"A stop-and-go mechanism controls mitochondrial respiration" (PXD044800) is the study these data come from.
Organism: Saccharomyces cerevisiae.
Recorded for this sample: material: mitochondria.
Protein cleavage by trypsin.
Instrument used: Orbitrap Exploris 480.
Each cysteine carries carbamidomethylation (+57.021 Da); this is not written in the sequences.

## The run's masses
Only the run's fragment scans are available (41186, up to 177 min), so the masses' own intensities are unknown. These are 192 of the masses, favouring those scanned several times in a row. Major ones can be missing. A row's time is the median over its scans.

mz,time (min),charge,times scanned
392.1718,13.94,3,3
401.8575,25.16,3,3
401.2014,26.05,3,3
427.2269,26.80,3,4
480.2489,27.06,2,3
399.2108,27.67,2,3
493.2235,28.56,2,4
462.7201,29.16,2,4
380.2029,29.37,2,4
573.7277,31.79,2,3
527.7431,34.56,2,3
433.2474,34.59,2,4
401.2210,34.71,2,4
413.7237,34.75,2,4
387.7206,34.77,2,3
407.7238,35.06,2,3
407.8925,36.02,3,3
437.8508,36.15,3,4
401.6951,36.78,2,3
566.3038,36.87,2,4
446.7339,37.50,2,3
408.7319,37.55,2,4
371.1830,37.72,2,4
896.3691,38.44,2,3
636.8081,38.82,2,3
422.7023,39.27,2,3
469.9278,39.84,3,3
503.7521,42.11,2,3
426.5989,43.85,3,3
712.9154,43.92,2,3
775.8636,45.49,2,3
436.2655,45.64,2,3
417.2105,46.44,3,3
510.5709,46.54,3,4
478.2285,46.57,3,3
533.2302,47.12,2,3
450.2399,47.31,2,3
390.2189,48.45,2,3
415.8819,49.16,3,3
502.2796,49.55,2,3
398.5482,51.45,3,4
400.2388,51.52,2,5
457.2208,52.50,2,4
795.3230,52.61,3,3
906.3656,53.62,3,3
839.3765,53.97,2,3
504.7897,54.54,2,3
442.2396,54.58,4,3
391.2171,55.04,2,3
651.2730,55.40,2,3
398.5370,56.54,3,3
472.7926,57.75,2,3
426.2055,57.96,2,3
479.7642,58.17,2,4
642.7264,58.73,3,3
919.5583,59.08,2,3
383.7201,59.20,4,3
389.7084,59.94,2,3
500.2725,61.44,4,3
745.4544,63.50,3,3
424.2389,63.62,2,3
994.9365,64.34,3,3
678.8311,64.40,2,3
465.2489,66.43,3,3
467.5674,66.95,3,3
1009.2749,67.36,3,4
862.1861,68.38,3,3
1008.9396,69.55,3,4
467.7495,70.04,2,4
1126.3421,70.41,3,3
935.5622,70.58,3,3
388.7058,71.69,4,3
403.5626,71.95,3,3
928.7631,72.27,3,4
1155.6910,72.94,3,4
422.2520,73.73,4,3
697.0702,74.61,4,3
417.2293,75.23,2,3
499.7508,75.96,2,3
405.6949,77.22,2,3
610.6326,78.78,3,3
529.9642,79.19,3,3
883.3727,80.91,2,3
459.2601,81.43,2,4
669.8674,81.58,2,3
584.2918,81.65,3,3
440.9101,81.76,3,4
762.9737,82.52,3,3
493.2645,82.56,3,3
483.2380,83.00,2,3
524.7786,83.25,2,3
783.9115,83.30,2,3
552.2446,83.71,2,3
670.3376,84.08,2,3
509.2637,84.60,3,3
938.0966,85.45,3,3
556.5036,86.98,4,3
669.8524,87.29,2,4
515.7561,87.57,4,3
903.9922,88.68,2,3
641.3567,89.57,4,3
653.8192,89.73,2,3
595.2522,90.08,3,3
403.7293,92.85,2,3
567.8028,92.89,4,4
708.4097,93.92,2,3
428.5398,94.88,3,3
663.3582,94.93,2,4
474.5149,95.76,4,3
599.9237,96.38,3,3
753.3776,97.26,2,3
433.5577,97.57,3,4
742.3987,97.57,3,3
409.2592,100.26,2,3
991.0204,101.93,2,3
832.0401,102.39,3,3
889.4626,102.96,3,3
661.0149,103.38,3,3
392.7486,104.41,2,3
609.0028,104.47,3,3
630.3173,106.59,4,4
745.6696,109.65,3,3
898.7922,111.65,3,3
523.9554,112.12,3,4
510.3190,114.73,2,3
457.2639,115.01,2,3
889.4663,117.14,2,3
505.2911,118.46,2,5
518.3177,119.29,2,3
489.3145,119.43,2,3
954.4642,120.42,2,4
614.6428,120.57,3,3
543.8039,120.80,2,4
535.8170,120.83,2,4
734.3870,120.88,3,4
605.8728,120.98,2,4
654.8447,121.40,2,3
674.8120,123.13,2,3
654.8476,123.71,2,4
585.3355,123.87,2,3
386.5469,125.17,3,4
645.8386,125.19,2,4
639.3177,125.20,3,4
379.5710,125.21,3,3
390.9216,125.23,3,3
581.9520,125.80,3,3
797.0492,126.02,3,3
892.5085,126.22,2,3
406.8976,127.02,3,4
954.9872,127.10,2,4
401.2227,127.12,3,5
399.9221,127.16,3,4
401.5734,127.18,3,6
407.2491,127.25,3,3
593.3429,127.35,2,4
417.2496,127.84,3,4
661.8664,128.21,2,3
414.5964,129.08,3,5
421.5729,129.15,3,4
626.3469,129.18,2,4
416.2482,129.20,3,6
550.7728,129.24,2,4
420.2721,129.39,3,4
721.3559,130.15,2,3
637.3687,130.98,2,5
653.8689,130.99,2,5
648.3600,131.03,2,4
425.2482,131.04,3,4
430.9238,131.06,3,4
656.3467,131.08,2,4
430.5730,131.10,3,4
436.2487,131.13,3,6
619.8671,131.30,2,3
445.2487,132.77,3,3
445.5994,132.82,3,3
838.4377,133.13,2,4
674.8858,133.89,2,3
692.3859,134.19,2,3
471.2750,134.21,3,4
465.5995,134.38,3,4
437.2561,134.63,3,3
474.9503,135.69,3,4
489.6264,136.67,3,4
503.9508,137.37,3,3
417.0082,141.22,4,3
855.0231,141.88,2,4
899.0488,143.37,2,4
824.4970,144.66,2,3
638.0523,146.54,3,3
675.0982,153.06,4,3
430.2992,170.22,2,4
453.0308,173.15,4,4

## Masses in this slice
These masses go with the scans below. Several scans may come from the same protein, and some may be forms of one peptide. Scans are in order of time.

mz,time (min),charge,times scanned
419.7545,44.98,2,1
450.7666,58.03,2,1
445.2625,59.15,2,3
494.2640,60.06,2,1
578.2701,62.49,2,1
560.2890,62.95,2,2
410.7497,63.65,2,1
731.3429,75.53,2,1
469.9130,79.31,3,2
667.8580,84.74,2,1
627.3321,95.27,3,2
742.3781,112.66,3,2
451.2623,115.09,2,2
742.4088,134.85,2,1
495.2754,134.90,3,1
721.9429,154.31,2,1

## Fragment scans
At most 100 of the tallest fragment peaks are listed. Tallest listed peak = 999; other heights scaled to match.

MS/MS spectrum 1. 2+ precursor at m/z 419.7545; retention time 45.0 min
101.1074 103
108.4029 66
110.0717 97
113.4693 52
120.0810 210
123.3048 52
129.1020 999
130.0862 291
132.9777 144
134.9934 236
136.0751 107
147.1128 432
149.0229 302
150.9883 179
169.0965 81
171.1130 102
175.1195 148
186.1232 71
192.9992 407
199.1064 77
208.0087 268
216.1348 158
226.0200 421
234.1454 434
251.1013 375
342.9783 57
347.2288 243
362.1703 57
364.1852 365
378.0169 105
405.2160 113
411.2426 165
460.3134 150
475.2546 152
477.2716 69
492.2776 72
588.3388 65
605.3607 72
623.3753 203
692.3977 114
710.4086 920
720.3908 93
Possible peptides:
1. KSYLLSK, 0.99
Protein: Glycerol-3-phosphate dehydrogenase, mitochondrial (GUT2, P32191)
Identified fragments: {"147.11": "y1", "234.15": "y2", "347.23": "y3", "460.31": "y4", "623.38": "y5", "710.41": "y6", "216.13": "b2", "492.28": "b4", "605.36": "b5", "692.40": "b6", "129.10": "y1-H2O", "130.09": "y1-NH3", "199.11": "b2-NH3", "362.17": "b3-NH3", "475.25": "b4-NH3", "588.34": "b5-NH3", "101.11": "a1", "411.24": "p-NH3 2+", "251.10": "int. SY", "364.19": "int. SYL", "477.27": "int. SYLL", "136.08": "immonium Y"}

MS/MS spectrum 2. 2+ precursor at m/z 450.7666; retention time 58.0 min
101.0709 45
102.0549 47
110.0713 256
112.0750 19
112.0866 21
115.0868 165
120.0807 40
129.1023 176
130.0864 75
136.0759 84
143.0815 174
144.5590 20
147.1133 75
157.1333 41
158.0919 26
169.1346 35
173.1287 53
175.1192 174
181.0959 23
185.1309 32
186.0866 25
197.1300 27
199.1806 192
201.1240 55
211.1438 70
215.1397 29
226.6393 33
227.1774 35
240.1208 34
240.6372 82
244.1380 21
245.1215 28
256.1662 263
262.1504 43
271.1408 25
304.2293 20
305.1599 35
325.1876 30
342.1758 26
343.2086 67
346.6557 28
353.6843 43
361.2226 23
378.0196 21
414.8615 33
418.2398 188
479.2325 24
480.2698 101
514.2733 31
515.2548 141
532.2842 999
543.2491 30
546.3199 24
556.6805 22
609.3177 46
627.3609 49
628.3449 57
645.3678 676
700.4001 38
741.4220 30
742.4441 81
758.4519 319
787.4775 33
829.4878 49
Possible peptides:
1. AALINGVSR, 0.99
Protein: ATP synthase subunit 9, mitochondrial (OLI1, P61829)
Identified fragments: {"175.12": "y1", "262.15": "y2", "361.22": "y3", "418.24": "y4", "532.28": "y5", "645.37": "y6", "758.45": "y7", "829.49": "y8", "143.08": "b2", "256.17": "b3", "158.09": "y1-NH3", "244.14": "y2-H2O", "245.12": "y2-NH3", "343.21": "y3-H2O", "514.27": "y5-H2O", "515.25": "y5-NH3", "627.36": "y6-H2O", "628.34": "y6-NH3", "741.42": "y7-NH3", "115.09": "a2", "199.18": "int. LI-CO", "227.18": "int. LI", "271.14": "int. NGV", "112.09": "immonium R-NH3"}

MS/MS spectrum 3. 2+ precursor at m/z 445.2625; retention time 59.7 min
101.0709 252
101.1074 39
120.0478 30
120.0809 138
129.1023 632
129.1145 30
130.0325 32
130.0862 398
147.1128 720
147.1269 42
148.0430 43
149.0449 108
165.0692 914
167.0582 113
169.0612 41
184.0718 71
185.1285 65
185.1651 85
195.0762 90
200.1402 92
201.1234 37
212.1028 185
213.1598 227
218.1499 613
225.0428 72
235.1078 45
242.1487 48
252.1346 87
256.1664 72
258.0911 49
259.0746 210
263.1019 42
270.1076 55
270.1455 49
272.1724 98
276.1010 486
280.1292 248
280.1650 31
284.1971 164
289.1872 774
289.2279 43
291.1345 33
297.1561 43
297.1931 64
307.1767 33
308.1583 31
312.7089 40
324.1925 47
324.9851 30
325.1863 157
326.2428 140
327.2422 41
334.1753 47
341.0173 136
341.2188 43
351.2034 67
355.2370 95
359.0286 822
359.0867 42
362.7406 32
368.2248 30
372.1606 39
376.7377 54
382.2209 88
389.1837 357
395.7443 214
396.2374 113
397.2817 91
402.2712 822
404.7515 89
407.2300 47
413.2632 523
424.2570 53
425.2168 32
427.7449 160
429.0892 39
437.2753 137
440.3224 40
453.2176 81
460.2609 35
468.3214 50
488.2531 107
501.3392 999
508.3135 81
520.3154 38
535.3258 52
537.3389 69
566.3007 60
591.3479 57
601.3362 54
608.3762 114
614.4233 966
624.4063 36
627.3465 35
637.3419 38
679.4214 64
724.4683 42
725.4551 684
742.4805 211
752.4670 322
Possible peptides:
1. M[Oxidation]QLVLAAK, 0.99
Protein: ATP synthase subunit 9, mitochondrial (OLI1, P61829)
Identified fragments: {"147.11": "y1", "218.15": "y2", "289.19": "y3", "402.27": "y4", "501.34": "y5", "614.42": "y6", "742.48": "y7", "276.10": "b2", "389.18": "b3", "488.25": "b4", "601.34": "b5", "129.10": "y1-H2O", "130.09": "y1-NH3", "200.14": "y2-H2O", "201.12": "y2-NH3", "725.46": "y7-NH3", "212.10": "b2-CH4SO", "258.09": "b2-H2O", "259.07": "b2-NH3", "325.19": "b3-CH4SO", "372.16": "b3-NH3", "424.26": "b4-CH4SO", "537.34": "b5-CH4SO", "608.38": "b6-CH4SO", "120.05": "a1", "460.26": "a4", "413.26": "p-CH4SO 2+", "185.13": "int. LA", "185.17": "int. LV-CO", "213.16": "int. LV", "242.15": "int. QL", "256.17": "int. LAA", "284.20": "int. VLA", "326.24": "int. LVL", "341.22": "int. QLV", "397.28": "int. LVLA", "101.07": "immonium Q", "101.11": "immonium K"}

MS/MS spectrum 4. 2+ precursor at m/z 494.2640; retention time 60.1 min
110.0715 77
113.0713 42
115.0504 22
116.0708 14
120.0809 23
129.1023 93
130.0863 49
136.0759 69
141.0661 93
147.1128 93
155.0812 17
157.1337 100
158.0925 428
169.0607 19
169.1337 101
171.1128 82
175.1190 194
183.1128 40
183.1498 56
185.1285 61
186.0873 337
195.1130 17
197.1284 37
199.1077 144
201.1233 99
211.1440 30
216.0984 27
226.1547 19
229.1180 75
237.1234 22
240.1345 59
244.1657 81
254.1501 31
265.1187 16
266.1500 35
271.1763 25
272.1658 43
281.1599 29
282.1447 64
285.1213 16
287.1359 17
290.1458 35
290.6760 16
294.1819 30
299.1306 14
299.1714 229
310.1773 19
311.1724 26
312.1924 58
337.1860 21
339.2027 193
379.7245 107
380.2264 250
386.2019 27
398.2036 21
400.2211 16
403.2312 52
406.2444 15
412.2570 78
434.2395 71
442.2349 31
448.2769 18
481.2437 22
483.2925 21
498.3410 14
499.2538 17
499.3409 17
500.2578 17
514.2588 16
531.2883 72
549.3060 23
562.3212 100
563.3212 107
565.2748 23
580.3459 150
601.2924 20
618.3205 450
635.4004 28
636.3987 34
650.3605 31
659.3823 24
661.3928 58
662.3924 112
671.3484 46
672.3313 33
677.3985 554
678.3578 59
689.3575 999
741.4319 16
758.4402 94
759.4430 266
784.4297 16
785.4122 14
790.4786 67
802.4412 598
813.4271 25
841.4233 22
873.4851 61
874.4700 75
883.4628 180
Possible peptides:
1. NALASQLDR, 0.99
Protein: MICOS complex subunit MIC27 (MIC27, P50945)
Identified fragments: {"175.12": "y1", "290.15": "y2", "403.23": "y3", "531.29": "y4", "266.15": "y4 2+", "618.32": "y5", "689.36": "y6", "802.44": "y7", "873.49": "y8", "186.09": "b2", "299.17": "b3", "386.20": "y3-NH3", "514.26": "y4-NH3", "601.29": "y5-NH3", "671.35": "y6-H2O", "672.33": "y6-NH3", "784.43": "y7-H2O", "785.41": "y7-NH3", "169.06": "b2-NH3", "281.16": "b3-H2O", "282.14": "b3-NH3", "158.09": "a2", "271.18": "a3", "157.13": "int. AL-CO", "185.13": "int. AL", "201.12": "int. LD-CO", "216.10": "int. SQ", "229.12": "int. LD", "287.14": "int. ASQ", "400.22": "int. LASQ"}

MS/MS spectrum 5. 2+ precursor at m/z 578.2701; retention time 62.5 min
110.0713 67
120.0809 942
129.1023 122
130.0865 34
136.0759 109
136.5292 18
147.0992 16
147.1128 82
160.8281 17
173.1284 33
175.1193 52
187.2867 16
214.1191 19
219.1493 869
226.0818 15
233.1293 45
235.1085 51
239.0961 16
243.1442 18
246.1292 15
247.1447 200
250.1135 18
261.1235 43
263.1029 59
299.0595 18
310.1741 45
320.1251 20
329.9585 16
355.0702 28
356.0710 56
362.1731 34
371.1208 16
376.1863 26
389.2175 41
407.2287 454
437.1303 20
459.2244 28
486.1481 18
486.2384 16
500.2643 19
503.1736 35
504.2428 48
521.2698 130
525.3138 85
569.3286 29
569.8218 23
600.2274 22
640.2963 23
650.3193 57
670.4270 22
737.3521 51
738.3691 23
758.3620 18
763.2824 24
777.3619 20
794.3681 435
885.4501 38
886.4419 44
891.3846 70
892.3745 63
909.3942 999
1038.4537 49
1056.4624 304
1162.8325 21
Possible peptides:
1. VFDGSENPYK, 0.99
Protein: Large ribosomal subunit protein uL13m (MRPL23, Q12487)
Identified fragments: {"147.11": "y1", "310.17": "y2", "407.23": "y3", "521.27": "y4", "650.32": "y5", "737.35": "y6", "794.37": "y7", "909.39": "y8", "1056.46": "y9", "247.14": "b2", "362.17": "b3", "129.10": "y1-H2O", "130.09": "y1-NH3", "389.22": "y3-H2O", "504.24": "y4-NH3", "891.38": "y8-H2O", "892.37": "y8-NH3", "1038.45": "y9-H2O", "219.15": "a2", "233.13": "int. PY-CO", "235.11": "int. FD-CO", "261.12": "int. PY", "263.10": "int. FD", "320.13": "int. FDG", "120.08": "immonium F", "136.08": "immonium Y"}

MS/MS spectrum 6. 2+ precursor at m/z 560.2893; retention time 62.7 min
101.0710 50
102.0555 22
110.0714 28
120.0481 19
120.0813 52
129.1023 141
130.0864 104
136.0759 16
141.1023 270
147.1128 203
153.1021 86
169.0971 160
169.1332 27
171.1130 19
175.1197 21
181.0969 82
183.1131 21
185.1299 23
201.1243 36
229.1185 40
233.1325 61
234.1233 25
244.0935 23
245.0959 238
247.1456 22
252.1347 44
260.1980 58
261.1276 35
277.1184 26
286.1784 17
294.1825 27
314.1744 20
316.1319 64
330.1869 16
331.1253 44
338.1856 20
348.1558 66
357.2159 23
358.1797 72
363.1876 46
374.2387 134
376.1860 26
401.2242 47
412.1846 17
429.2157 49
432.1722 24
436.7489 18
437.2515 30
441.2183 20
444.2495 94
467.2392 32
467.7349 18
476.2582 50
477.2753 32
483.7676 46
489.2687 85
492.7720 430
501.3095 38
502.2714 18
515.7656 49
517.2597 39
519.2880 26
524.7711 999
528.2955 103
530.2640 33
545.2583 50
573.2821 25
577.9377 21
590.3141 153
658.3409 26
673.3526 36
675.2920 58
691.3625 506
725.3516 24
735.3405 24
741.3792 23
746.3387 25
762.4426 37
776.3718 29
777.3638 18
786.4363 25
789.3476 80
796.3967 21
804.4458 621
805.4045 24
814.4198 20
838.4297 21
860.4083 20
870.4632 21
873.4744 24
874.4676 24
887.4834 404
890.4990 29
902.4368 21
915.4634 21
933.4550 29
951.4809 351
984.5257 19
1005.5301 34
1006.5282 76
Possible peptides:
1. APM[Oxidation]LTTDNLK, 0.99
Protein: Glycerol-3-phosphate dehydrogenase, mitochondrial (GUT2, P32191)
Identified fragments: {"147.11": "y1", "260.20": "y2", "374.24": "y3", "489.27": "y4", "590.31": "y5", "691.36": "y6", "804.45": "y7", "951.48": "y8", "524.77": "y9 2+", "169.10": "b2", "316.13": "b3", "429.22": "b4", "530.26": "b5", "746.34": "b7", "129.10": "y1-H2O", "130.09": "y1-NH3", "357.22": "y3-NH3", "573.28": "y5-NH3", "673.35": "y6-H2O", "786.44": "y7-H2O", "887.48": "y8-CH4SO", "467.24": "y8-H2O 2+", "467.73": "y8-NH3 2+", "492.77": "y9-CH4SO 2+", "515.77": "y9-H2O 2+", "252.13": "b3-CH4SO", "141.10": "a2", "401.22": "a4", "502.27": "a5", "233.13": "int. M[Oxidation]L-CO", "245.10": "int. PM[Oxidation]", "261.13": "int. M[Oxidation]L", "331.13": "int. TDN", "358.18": "int. PM[Oxidation]L", "432.17": "int. TTDN"}

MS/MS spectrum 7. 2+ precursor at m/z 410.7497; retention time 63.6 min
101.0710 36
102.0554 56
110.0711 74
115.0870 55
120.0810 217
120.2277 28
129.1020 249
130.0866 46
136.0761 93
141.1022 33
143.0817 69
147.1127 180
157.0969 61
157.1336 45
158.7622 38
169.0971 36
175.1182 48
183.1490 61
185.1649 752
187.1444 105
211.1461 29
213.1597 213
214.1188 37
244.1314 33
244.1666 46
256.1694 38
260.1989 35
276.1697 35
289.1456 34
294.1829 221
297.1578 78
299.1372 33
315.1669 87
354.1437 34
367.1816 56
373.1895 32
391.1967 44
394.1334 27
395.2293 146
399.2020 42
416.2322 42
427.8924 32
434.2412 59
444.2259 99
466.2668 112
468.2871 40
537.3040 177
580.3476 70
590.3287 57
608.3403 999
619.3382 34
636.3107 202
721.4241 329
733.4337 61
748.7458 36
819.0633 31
Possible peptides:
1. VLAAATFK, 0.99
Protein: MICOS complex subunit MIC27 (MIC27, P50945)
Identified fragments: {"147.11": "y1", "294.18": "y2", "395.23": "y3", "466.27": "y4", "537.30": "y5", "608.34": "y6", "721.42": "y7", "213.16": "b2", "129.10": "y1-H2O", "130.09": "y1-NH3", "276.17": "y2-H2O", "590.33": "y6-H2O", "185.16": "a2", "115.09": "int. AA-CO", "143.08": "int. AA", "214.12": "int. AAA", "244.13": "int. AAT", "315.17": "int. AAAT", "391.20": "int. AATF", "120.08": "immonium F"}

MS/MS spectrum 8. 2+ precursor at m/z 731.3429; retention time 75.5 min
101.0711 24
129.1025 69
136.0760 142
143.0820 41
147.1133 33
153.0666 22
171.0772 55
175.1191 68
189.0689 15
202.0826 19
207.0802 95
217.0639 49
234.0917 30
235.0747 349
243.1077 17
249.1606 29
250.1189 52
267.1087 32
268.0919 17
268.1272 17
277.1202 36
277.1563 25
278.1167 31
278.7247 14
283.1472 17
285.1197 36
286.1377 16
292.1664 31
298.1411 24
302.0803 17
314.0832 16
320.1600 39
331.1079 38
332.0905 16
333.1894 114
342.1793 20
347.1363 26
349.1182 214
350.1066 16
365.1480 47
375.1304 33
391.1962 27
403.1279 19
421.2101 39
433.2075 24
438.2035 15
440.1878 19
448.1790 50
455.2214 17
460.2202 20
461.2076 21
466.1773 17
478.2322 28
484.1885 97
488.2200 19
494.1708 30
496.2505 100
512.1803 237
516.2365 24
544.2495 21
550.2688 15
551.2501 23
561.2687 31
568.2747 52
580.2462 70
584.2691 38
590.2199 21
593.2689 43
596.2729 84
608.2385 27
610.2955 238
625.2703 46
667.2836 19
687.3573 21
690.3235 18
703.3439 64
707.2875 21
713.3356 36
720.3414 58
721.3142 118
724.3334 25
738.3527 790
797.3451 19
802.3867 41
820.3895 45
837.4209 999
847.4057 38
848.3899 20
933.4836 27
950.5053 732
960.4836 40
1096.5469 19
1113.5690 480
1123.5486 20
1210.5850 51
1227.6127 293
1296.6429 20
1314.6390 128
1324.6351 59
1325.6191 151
Possible peptides:
1. M[Oxidation]SNYLVQNYGTR, 0.99
Protein: Glycerol-3-phosphate dehydrogenase, mitochondrial (GUT2, P32191)
Identified fragments: {"175.12": "y1", "333.19": "y3", "496.25": "y4", "610.30": "y5", "738.35": "y6", "837.42": "y7", "950.51": "y8", "1113.57": "y9", "1227.61": "y10", "1314.64": "y11", "235.07": "b2", "349.12": "b3", "512.18": "b4", "625.27": "b5", "724.33": "b6", "593.27": "y5-NH3", "720.34": "y6-H2O", "820.39": "y7-NH3", "933.48": "y8-NH3", "1096.55": "y9-NH3", "1210.59": "y10-NH3", "1296.64": "y11-H2O", "171.08": "b2-CH4SO", "217.06": "b2-H2O", "285.12": "b3-CH4SO", "331.11": "b3-H2O", "332.09": "b3-NH3", "494.17": "b4-H2O", "561.27": "b5-CH4SO", "608.24": "b5-NH3", "207.08": "a2", "484.19": "a4", "202.08": "int. SN", "243.11": "int. QN", "249.16": "int. YL-CO", "277.16": "int. YL", "342.18": "int. VQN", "347.14": "int. SNY-H2O", "365.15": "int. SNY", "391.20": "int. NYL", "478.23": "int. SNYL", "101.07": "immonium Q", "136.08": "immonium Y"}

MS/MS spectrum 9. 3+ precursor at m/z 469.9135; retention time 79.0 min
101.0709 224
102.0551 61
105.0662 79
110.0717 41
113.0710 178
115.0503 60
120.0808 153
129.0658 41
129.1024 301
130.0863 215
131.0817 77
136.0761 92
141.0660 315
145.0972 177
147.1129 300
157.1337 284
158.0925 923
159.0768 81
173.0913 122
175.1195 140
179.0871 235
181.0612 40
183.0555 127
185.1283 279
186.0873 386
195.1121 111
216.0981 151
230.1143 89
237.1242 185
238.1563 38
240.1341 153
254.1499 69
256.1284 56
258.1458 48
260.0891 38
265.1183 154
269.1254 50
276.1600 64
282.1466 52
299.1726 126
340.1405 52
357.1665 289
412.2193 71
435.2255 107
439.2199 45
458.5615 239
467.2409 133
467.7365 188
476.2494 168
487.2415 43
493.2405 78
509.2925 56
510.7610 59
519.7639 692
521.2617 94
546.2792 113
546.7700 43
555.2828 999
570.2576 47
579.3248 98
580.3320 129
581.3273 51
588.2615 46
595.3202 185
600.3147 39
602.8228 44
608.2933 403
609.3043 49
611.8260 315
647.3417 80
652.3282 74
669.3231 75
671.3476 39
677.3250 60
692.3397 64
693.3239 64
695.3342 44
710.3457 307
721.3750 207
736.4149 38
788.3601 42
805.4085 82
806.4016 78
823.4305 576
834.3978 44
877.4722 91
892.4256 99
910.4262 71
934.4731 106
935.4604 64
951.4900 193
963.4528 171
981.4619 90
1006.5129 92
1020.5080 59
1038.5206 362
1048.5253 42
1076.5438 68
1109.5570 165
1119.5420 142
Against scan 4, the neutral mass is about 420.21 Da heavier. Shared peaks include scan 4's b2 and b3. Shifted by that mass, divided by the ion's charge: scan 4's y1 to 595.32 (y4 here), y2 to 710.35 (y5 here), y3 to 823.43 (y6 here), y4 to 951.49 (y7 here), y4 2+ to 476.25 (y7 2+ here).
Possible peptides:
1. NALASQLDRYEK, 0.99
Protein: MICOS complex subunit MIC27 (MIC27, P50945)
Identified fragments: {"147.11": "y1", "439.22": "y3", "595.32": "y4", "710.35": "y5", "823.43": "y6", "412.22": "y6 2+", "951.49": "y7", "476.25": "y7 2+", "1038.52": "y8", "519.76": "y8 2+", "1109.56": "y9", "555.28": "y9 2+", "611.83": "y10 2+", "647.34": "y11 2+", "186.09": "b2", "299.17": "b3", "129.10": "y1-H2O", "130.09": "y1-NH3", "258.15": "y2-H2O", "692.34": "y5-H2O", "693.32": "y5-NH3", "806.40": "y6-NH3", "467.24": "y7-H2O 2+", "467.74": "y7-NH3 2+", "1020.51": "y8-H2O", "510.76": "y8-H2O 2+", "546.28": "y9-H2O 2+", "546.77": "y9-NH3 2+", "602.82": "y10-H2O 2+", "282.15": "b3-NH3", "158.09": "a2", "131.08": "int. AS-CO", "141.07": "int. AS-H2O", "157.13": "int. AL-CO", "159.08": "int. AS", "185.13": "int. AL", "216.10": "int. SQ", "101.07": "immonium Q", "102.06": "immonium E", "136.08": "immonium Y"}

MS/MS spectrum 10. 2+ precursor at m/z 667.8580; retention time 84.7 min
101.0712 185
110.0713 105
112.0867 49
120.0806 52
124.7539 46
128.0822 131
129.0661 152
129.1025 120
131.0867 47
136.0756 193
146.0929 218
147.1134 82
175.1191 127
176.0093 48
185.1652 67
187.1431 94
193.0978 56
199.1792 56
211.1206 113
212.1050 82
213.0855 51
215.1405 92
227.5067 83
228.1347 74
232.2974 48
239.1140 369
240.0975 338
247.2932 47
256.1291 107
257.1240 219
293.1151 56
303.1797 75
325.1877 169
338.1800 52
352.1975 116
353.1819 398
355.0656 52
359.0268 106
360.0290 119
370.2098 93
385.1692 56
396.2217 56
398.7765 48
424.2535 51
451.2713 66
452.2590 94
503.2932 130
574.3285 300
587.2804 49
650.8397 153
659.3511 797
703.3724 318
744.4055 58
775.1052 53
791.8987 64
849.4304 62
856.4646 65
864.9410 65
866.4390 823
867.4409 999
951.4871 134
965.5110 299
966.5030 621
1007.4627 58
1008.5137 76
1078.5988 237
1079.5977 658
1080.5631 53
Possible peptides:
1. QQLVYEASLAGR, 0.99
Protein: Cytochrome c oxidase assembly protein COX16, mitochondrial (COX16, P47081)
Identified fragments: {"175.12": "y1", "303.18": "y3", "503.29": "y5", "574.33": "y6", "703.37": "y7", "866.44": "y8", "965.51": "y9", "1078.60": "y10", "257.12": "b2", "370.21": "b3", "239.11": "b2-H2O", "240.10": "b2-NH3", "352.20": "b3-H2O", "353.18": "b3-NH3", "451.27": "b4-H2O", "452.26": "b4-NH3", "101.07": "a1", "659.35": "p-NH3 2+", "129.07": "int. AG", "293.12": "int. YE", "112.09": "immonium R-NH3", "136.08": "immonium Y"}

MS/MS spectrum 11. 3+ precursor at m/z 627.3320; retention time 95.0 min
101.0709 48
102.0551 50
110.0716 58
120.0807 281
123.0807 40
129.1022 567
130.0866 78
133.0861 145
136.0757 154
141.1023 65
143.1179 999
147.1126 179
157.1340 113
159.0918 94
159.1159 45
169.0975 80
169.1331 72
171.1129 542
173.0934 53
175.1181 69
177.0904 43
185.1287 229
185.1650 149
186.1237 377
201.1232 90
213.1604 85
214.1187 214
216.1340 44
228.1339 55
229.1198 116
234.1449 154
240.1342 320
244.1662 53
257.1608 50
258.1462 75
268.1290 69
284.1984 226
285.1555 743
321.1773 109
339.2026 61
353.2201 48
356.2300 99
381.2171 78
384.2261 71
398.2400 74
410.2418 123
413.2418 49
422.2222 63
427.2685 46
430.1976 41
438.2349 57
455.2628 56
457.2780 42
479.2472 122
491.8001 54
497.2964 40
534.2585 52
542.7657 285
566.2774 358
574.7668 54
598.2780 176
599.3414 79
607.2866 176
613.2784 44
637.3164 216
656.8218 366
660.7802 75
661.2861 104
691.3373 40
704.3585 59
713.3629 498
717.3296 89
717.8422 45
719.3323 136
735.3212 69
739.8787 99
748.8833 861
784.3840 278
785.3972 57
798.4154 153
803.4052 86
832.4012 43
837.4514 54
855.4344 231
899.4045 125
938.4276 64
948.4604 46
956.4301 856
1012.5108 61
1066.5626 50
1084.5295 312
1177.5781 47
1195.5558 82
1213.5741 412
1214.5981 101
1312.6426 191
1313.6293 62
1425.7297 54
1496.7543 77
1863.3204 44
Possible peptides:
1. GLNVALVEKGDFASGTSSK, 0.99
Protein: Glycerol-3-phosphate dehydrogenase, mitochondrial (GUT2, P32191)
Identified fragments: {"147.11": "y1", "234.14": "y2", "321.18": "y3", "422.22": "y4", "479.25": "y5", "566.28": "y6", "637.32": "y7", "784.38": "y8", "899.40": "y9", "956.43": "y10", "1084.53": "y11", "542.77": "y11 2+", "1213.57": "y12", "607.29": "y12 2+", "1312.64": "y13", "656.82": "y13 2+", "1425.73": "y14", "713.36": "y14 2+", "1496.75": "y15", "748.88": "y15 2+", "798.42": "y16 2+", "855.43": "y17 2+", "171.11": "b2", "285.16": "b3", "384.23": "b4", "455.26": "b5", "129.10": "y1-H2O", "130.09": "y1-NH3", "216.13": "y2-H2O", "938.43": "y10-H2O", "534.26": "y11-NH3 2+", "1195.56": "y12-H2O", "598.28": "y12-H2O 2+", "704.36": "y14-H2O 2+", "739.88": "y15-H2O 2+", "268.13": "b3-NH3", "438.23": "b5-NH3", "143.12": "a2", "257.16": "a3", "356.23": "a4", "427.27": "a5", "157.13": "int. AL-CO", "185.13": "int. AL", "185.17": "int. LV-CO", "186.12": "int. KG", "201.12": "int. VE-CO", "213.16": "int. LV", "214.12": "int. NV", "228.13": "int. LN", "229.12": "int. VE", "240.13": "int. EK-H2O", "258.15": "int. EK", "284.20": "int. VAL", "398.24": "int. LNVA", "413.24": "int. ALVE", "102.06": "immonium E", "120.08": "immonium F"}

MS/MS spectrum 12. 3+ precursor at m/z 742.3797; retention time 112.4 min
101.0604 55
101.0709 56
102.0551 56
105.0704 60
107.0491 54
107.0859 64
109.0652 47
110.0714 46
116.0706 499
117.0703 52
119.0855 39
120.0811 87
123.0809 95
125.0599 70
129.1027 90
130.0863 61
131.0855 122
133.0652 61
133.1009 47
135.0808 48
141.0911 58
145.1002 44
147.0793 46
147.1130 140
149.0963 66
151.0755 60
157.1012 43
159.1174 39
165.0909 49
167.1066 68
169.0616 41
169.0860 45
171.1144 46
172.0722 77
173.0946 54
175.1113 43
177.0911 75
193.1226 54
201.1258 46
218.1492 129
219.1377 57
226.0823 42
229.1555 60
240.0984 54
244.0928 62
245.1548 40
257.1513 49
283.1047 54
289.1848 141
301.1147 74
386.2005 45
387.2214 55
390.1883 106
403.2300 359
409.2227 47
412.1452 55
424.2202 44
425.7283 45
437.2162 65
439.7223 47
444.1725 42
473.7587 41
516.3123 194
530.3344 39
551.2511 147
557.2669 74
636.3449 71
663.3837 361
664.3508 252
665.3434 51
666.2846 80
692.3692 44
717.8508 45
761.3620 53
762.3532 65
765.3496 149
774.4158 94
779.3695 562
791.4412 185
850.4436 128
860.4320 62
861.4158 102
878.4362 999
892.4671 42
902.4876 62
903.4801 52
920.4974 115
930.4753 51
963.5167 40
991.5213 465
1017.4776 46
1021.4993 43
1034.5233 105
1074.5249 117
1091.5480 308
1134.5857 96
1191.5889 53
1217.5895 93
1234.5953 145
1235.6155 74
Possible peptides:
1. LGEHNIDVLE[Methyl]GNEQFINAAK, 0.90
Protein: Trypsin (P00761, Sus scrofa), a common contaminant
Identified fragments: {"147.11": "y1", "218.15": "y2", "289.18": "y3", "403.23": "y4", "516.31": "y5", "663.38": "y6", "791.44": "y7", "920.50": "y8", "1034.52": "y9", "1091.55": "y10", "1234.60": "y11", "171.11": "b2", "437.22": "b4", "551.25": "b5", "664.35": "b6", "779.37": "b7", "390.19": "b7 2+", "878.44": "b8", "439.72": "b8 2+", "991.52": "b9", "1134.59": "b10", "1191.59": "b11", "717.85": "b13 2+", "129.10": "y1-H2O", "130.09": "y1-NH3", "201.13": "y2-NH3", "386.20": "y4-NH3", "774.42": "y7-NH3", "902.49": "y8-H2O", "1074.52": "y10-NH3", "1217.59": "y11-NH3", "665.34": "y12-H2O 2+", "761.36": "b7-H2O", "762.35": "b7-NH3", "860.43": "b8-H2O", "861.42": "b8-NH3", "409.22": "a4", "636.34": "a6", "850.44": "a8", "172.07": "int. GN", "226.08": "int. NE-H2O", "229.16": "int. LE[Methyl]-CO", "244.09": "int. NE", "257.15": "int. LE[Methyl]", "283.10": "int. GNE-H2O", "301.11": "int. GNE", "444.17": "int. E[Methyl]GNE", "101.07": "immonium Q", "102.06": "immonium E", "110.07": "immonium H", "120.08": "immonium F"}

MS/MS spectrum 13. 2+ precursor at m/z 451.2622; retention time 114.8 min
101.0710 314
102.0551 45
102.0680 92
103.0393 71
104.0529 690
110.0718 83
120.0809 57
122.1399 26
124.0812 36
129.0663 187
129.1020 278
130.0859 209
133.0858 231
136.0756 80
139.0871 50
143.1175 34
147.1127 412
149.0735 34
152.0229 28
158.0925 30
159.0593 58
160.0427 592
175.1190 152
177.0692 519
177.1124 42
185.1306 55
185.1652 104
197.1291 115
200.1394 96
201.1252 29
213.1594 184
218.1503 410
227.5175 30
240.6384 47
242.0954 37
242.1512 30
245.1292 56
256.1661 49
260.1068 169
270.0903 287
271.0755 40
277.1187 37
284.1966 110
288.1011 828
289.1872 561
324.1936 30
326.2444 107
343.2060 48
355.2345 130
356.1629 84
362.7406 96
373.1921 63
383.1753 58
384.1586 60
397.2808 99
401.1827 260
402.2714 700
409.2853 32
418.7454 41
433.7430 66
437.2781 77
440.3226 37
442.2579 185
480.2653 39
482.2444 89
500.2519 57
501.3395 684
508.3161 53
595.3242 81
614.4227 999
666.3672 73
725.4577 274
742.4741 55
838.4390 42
Compared with scan 3, this peptide measures about 12.00 Da heavier. Shared peaks include that scan's y1, y2, y3, y4, y5 and y6. Moved by the same mass: scan 3's b2 to 288.10, b3 to 401.18, b4 to 500.25.
Possible peptides:
1. [Formyl]-MQLVLAAK, 0.55
Protein: ATP synthase subunit 9, mitochondrial (OLI1, P61829), if the peptide is right
Identified fragments: {"147.11": "y1", "218.15": "y2", "289.19": "y3", "402.27": "y4", "501.34": "y5", "614.42": "y6", "160.04": "b1", "288.10": "b2", "401.18": "b3", "500.25": "b4", "129.10": "y1-H2O", "130.09": "y1-NH3", "200.14": "y2-H2O", "201.13": "y2-NH3", "725.46": "y7-NH3", "270.09": "b2-H2O", "271.08": "b2-NH3", "383.18": "b3-H2O", "384.16": "b3-NH3", "482.24": "b4-H2O", "595.32": "b5-H2O", "666.37": "b6-H2O", "260.11": "a2", "373.19": "a3", "442.26": "p-H2O 2+", "185.17": "int. LV-CO", "213.16": "int. LV", "242.15": "int. QL", "256.17": "int. LAA", "284.20": "int. VLA", "326.24": "int. LVL", "355.23": "int. VLAA", "397.28": "int. LVLA", "101.07": "immonium Q", "104.05": "immonium M"}

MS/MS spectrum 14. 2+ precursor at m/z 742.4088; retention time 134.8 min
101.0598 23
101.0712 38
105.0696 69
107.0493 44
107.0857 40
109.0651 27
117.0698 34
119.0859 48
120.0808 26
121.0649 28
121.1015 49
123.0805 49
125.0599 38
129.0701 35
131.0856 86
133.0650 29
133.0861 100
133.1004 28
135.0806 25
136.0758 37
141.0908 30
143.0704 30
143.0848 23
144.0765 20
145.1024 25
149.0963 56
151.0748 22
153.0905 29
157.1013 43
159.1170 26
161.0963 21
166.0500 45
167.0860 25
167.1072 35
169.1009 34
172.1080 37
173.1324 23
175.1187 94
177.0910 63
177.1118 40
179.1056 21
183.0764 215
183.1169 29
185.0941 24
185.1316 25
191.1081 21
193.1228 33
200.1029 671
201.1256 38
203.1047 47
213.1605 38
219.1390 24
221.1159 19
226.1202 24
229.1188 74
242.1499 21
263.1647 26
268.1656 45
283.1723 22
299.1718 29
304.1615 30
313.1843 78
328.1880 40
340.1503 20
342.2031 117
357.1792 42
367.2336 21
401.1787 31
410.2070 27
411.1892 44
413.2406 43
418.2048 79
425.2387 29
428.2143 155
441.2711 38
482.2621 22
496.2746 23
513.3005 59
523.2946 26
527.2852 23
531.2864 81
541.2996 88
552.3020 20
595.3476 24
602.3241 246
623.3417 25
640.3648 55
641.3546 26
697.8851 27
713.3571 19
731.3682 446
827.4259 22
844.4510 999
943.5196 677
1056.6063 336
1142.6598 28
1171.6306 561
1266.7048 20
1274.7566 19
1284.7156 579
Possible peptides:
1. AQLDLVIEALNER, 0.99
Protein: Glycerol-3-phosphate dehydrogenase, mitochondrial (GUT2, P32191)
Identified fragments: {"175.12": "y1", "304.16": "y2", "418.20": "y3", "531.29": "y4", "602.32": "y5", "731.37": "y6", "844.45": "y7", "943.52": "y8", "1056.61": "y9", "1171.63": "y10", "1284.72": "y11", "200.10": "b2", "313.18": "b3", "428.21": "b4", "541.30": "b5", "640.36": "b6", "401.18": "y3-NH3", "713.36": "y6-H2O", "357.18": "y6-H2O 2+", "827.43": "y7-NH3", "1266.70": "y11-H2O", "697.89": "y12-H2O 2+", "183.08": "b2-NH3", "410.21": "b4-H2O", "411.19": "b4-NH3", "623.34": "b6-NH3", "172.11": "a2", "513.30": "a5", "213.16": "int. LV", "229.12": "int. LD", "242.15": "int. QL", "299.17": "int. ALN", "328.19": "int. DLV", "342.20": "int. LDL", "413.24": "int. VIEA", "441.27": "int. LDLV", "101.07": "immonium Q"}

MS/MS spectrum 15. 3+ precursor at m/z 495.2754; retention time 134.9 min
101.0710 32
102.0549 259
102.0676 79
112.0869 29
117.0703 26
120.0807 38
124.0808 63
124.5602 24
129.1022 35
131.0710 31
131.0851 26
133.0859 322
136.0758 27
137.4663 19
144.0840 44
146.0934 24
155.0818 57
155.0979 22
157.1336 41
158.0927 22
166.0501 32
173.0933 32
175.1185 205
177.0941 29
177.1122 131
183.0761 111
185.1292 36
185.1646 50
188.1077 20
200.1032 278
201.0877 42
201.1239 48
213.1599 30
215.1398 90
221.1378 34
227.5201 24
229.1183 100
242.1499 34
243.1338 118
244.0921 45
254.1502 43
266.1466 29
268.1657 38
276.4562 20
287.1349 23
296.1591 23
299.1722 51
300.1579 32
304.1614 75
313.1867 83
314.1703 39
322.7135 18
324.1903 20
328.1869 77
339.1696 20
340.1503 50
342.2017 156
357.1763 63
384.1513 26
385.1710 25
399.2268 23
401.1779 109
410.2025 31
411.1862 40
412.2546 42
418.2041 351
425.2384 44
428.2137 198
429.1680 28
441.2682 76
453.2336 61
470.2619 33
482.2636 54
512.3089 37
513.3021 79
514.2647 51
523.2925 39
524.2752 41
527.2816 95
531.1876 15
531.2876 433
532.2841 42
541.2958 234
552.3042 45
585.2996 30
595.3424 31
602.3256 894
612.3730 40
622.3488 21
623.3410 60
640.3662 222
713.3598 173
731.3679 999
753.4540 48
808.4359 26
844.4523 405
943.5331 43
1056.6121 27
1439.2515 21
The same neutral mass as scan 14, in a different charge state and at about the same time. Shared peaks include scan 14's y1, y2, y3, y4, y5, y6, y7 and y9.
Possible peptides:
1. AQLDLVIEALNER, 0.99
Protein: Glycerol-3-phosphate dehydrogenase, mitochondrial (GUT2, P32191)
Identified fragments: {"175.12": "y1", "304.16": "y2", "418.20": "y3", "531.29": "y4", "266.15": "y4 2+", "602.33": "y5", "731.37": "y6", "844.45": "y7", "1056.61": "y9", "200.10": "b2", "313.19": "b3", "428.21": "b4", "541.30": "b5", "640.37": "b6", "753.45": "b7", "158.09": "y1-NH3", "287.13": "y2-NH3", "401.18": "y3-NH3", "514.26": "y4-NH3", "585.30": "y5-NH3", "713.36": "y6-H2O", "183.08": "b2-NH3", "296.16": "b3-NH3", "410.20": "b4-H2O", "411.19": "b4-NH3", "523.29": "b5-H2O", "524.28": "b5-NH3", "623.34": "b6-NH3", "513.30": "a5", "612.37": "a6", "157.13": "int. AL-CO", "173.09": "int. EA-CO", "185.13": "int. AL", "185.16": "int. LV-CO", "201.09": "int. EA", "201.12": "int. LD-CO", "213.16": "int. LV", "215.14": "int. IE-CO", "229.12": "int. LD", "242.15": "int. QL", "243.13": "int. IE", "244.09": "int. NE", "299.17": "int. ALN", "314.17": "int. IEA", "328.19": "int. DLV", "342.20": "int. LDL", "357.18": "int. QLD", "441.27": "int. LDLV", "470.26": "int. QLDL", "101.07": "immonium Q", "102.05": "immonium E", "112.09": "immonium R-NH3"}

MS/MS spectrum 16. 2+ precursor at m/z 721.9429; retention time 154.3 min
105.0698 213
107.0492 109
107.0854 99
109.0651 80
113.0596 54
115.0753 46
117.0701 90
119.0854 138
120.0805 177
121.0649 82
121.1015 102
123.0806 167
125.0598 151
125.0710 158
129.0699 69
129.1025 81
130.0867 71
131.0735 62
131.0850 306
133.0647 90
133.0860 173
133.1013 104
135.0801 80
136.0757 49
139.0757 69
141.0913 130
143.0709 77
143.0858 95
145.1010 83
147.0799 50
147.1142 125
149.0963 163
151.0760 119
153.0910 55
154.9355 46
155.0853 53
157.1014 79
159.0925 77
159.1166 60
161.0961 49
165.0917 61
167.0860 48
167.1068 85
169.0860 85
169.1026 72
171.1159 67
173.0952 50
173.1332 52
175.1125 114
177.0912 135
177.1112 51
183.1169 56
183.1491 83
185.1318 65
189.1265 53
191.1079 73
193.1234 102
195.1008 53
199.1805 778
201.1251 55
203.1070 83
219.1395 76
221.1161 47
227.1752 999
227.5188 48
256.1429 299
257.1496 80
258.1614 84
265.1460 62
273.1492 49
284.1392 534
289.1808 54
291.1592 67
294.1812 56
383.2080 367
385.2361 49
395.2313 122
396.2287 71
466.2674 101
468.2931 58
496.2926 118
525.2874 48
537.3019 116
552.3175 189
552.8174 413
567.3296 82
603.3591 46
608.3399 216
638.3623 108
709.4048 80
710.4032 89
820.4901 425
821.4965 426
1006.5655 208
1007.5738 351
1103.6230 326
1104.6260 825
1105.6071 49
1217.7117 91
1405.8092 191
Against scan 7, this peptide measures about 622.39 Da heavier. Shared peaks include that scan's y1, y2, y3, y4, y5 and y6.
Possible peptides:
1. ILLPWVLAAATFK, 0.99
Protein: MICOS complex subunit MIC27 (MIC27, P50945)
Identified fragments: {"147.11": "y1", "294.18": "y2", "395.23": "y3", "466.27": "y4", "537.30": "y5", "608.34": "y6", "820.49": "y8", "1006.57": "y9", "1103.62": "y10", "552.32": "y10 2+", "227.18": "b2", "129.10": "y1-H2O", "130.09": "y1-NH3", "199.18": "a2", "383.21": "int. PWV", "496.29": "int. LPWV", "567.33": "int. PWVLA", "638.36": "int. PWVLAA", "120.08": "immonium F", "159.09": "immonium W", "821.50": "y8 M+1"}

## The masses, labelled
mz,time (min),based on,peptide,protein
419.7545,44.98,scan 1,KSYLLSK,GUT2
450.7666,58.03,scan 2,AALINGVSR,OLI1
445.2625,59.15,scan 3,M[Oxidation]QLVLAAK,OLI1
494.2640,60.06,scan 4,NALASQLDR,MIC27
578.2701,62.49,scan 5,VFDGSENPYK,MRPL23
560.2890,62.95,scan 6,APM[Oxidation]LTTDNLK,GUT2
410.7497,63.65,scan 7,VLAAATFK,MIC27
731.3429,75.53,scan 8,M[Oxidation]SNYLVQNYGTR,GUT2
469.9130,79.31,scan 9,NALASQLDRYEK,MIC27
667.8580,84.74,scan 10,QQLVYEASLAGR,COX16
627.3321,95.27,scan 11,GLNVALVEKGDFASGTSSK,GUT2
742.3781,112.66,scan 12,LGEHNIDVLE[Methyl]GNEQFINAAK,"Trypsin (P00761) of Sus scrofa, a contaminant"
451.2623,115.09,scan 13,[Formyl]-MQLVLAAK (uncertain),"OLI1, if the peptide is right"
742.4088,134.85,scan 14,AQLDLVIEALNER,GUT2
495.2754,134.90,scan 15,AQLDLVIEALNER,GUT2
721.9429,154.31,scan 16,ILLPWVLAAATFK,MIC27

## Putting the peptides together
- Scans 1, 6, 8, 11, 14 and 15: 5 peptides of Glycerol-3-phosphate dehydrogenase, mitochondrial (GUT2, P32191). These scans cover residues 90-108, 130-142, 189-195, 202-211 and 519-530 of its 649 residues.
- Scans 2 and 3: 2 peptides of ATP synthase subunit 9, mitochondrial (OLI1, P61829). These scans cover residues 1-8 and 31-39 of its 76 residues. Scan 13 may belong here too.
- Scans 4, 7, 9 and 16: 4 peptides of MICOS complex subunit MIC27 (MIC27, P50945). These scans cover residues 56-67 and 150-162 of its 234 residues.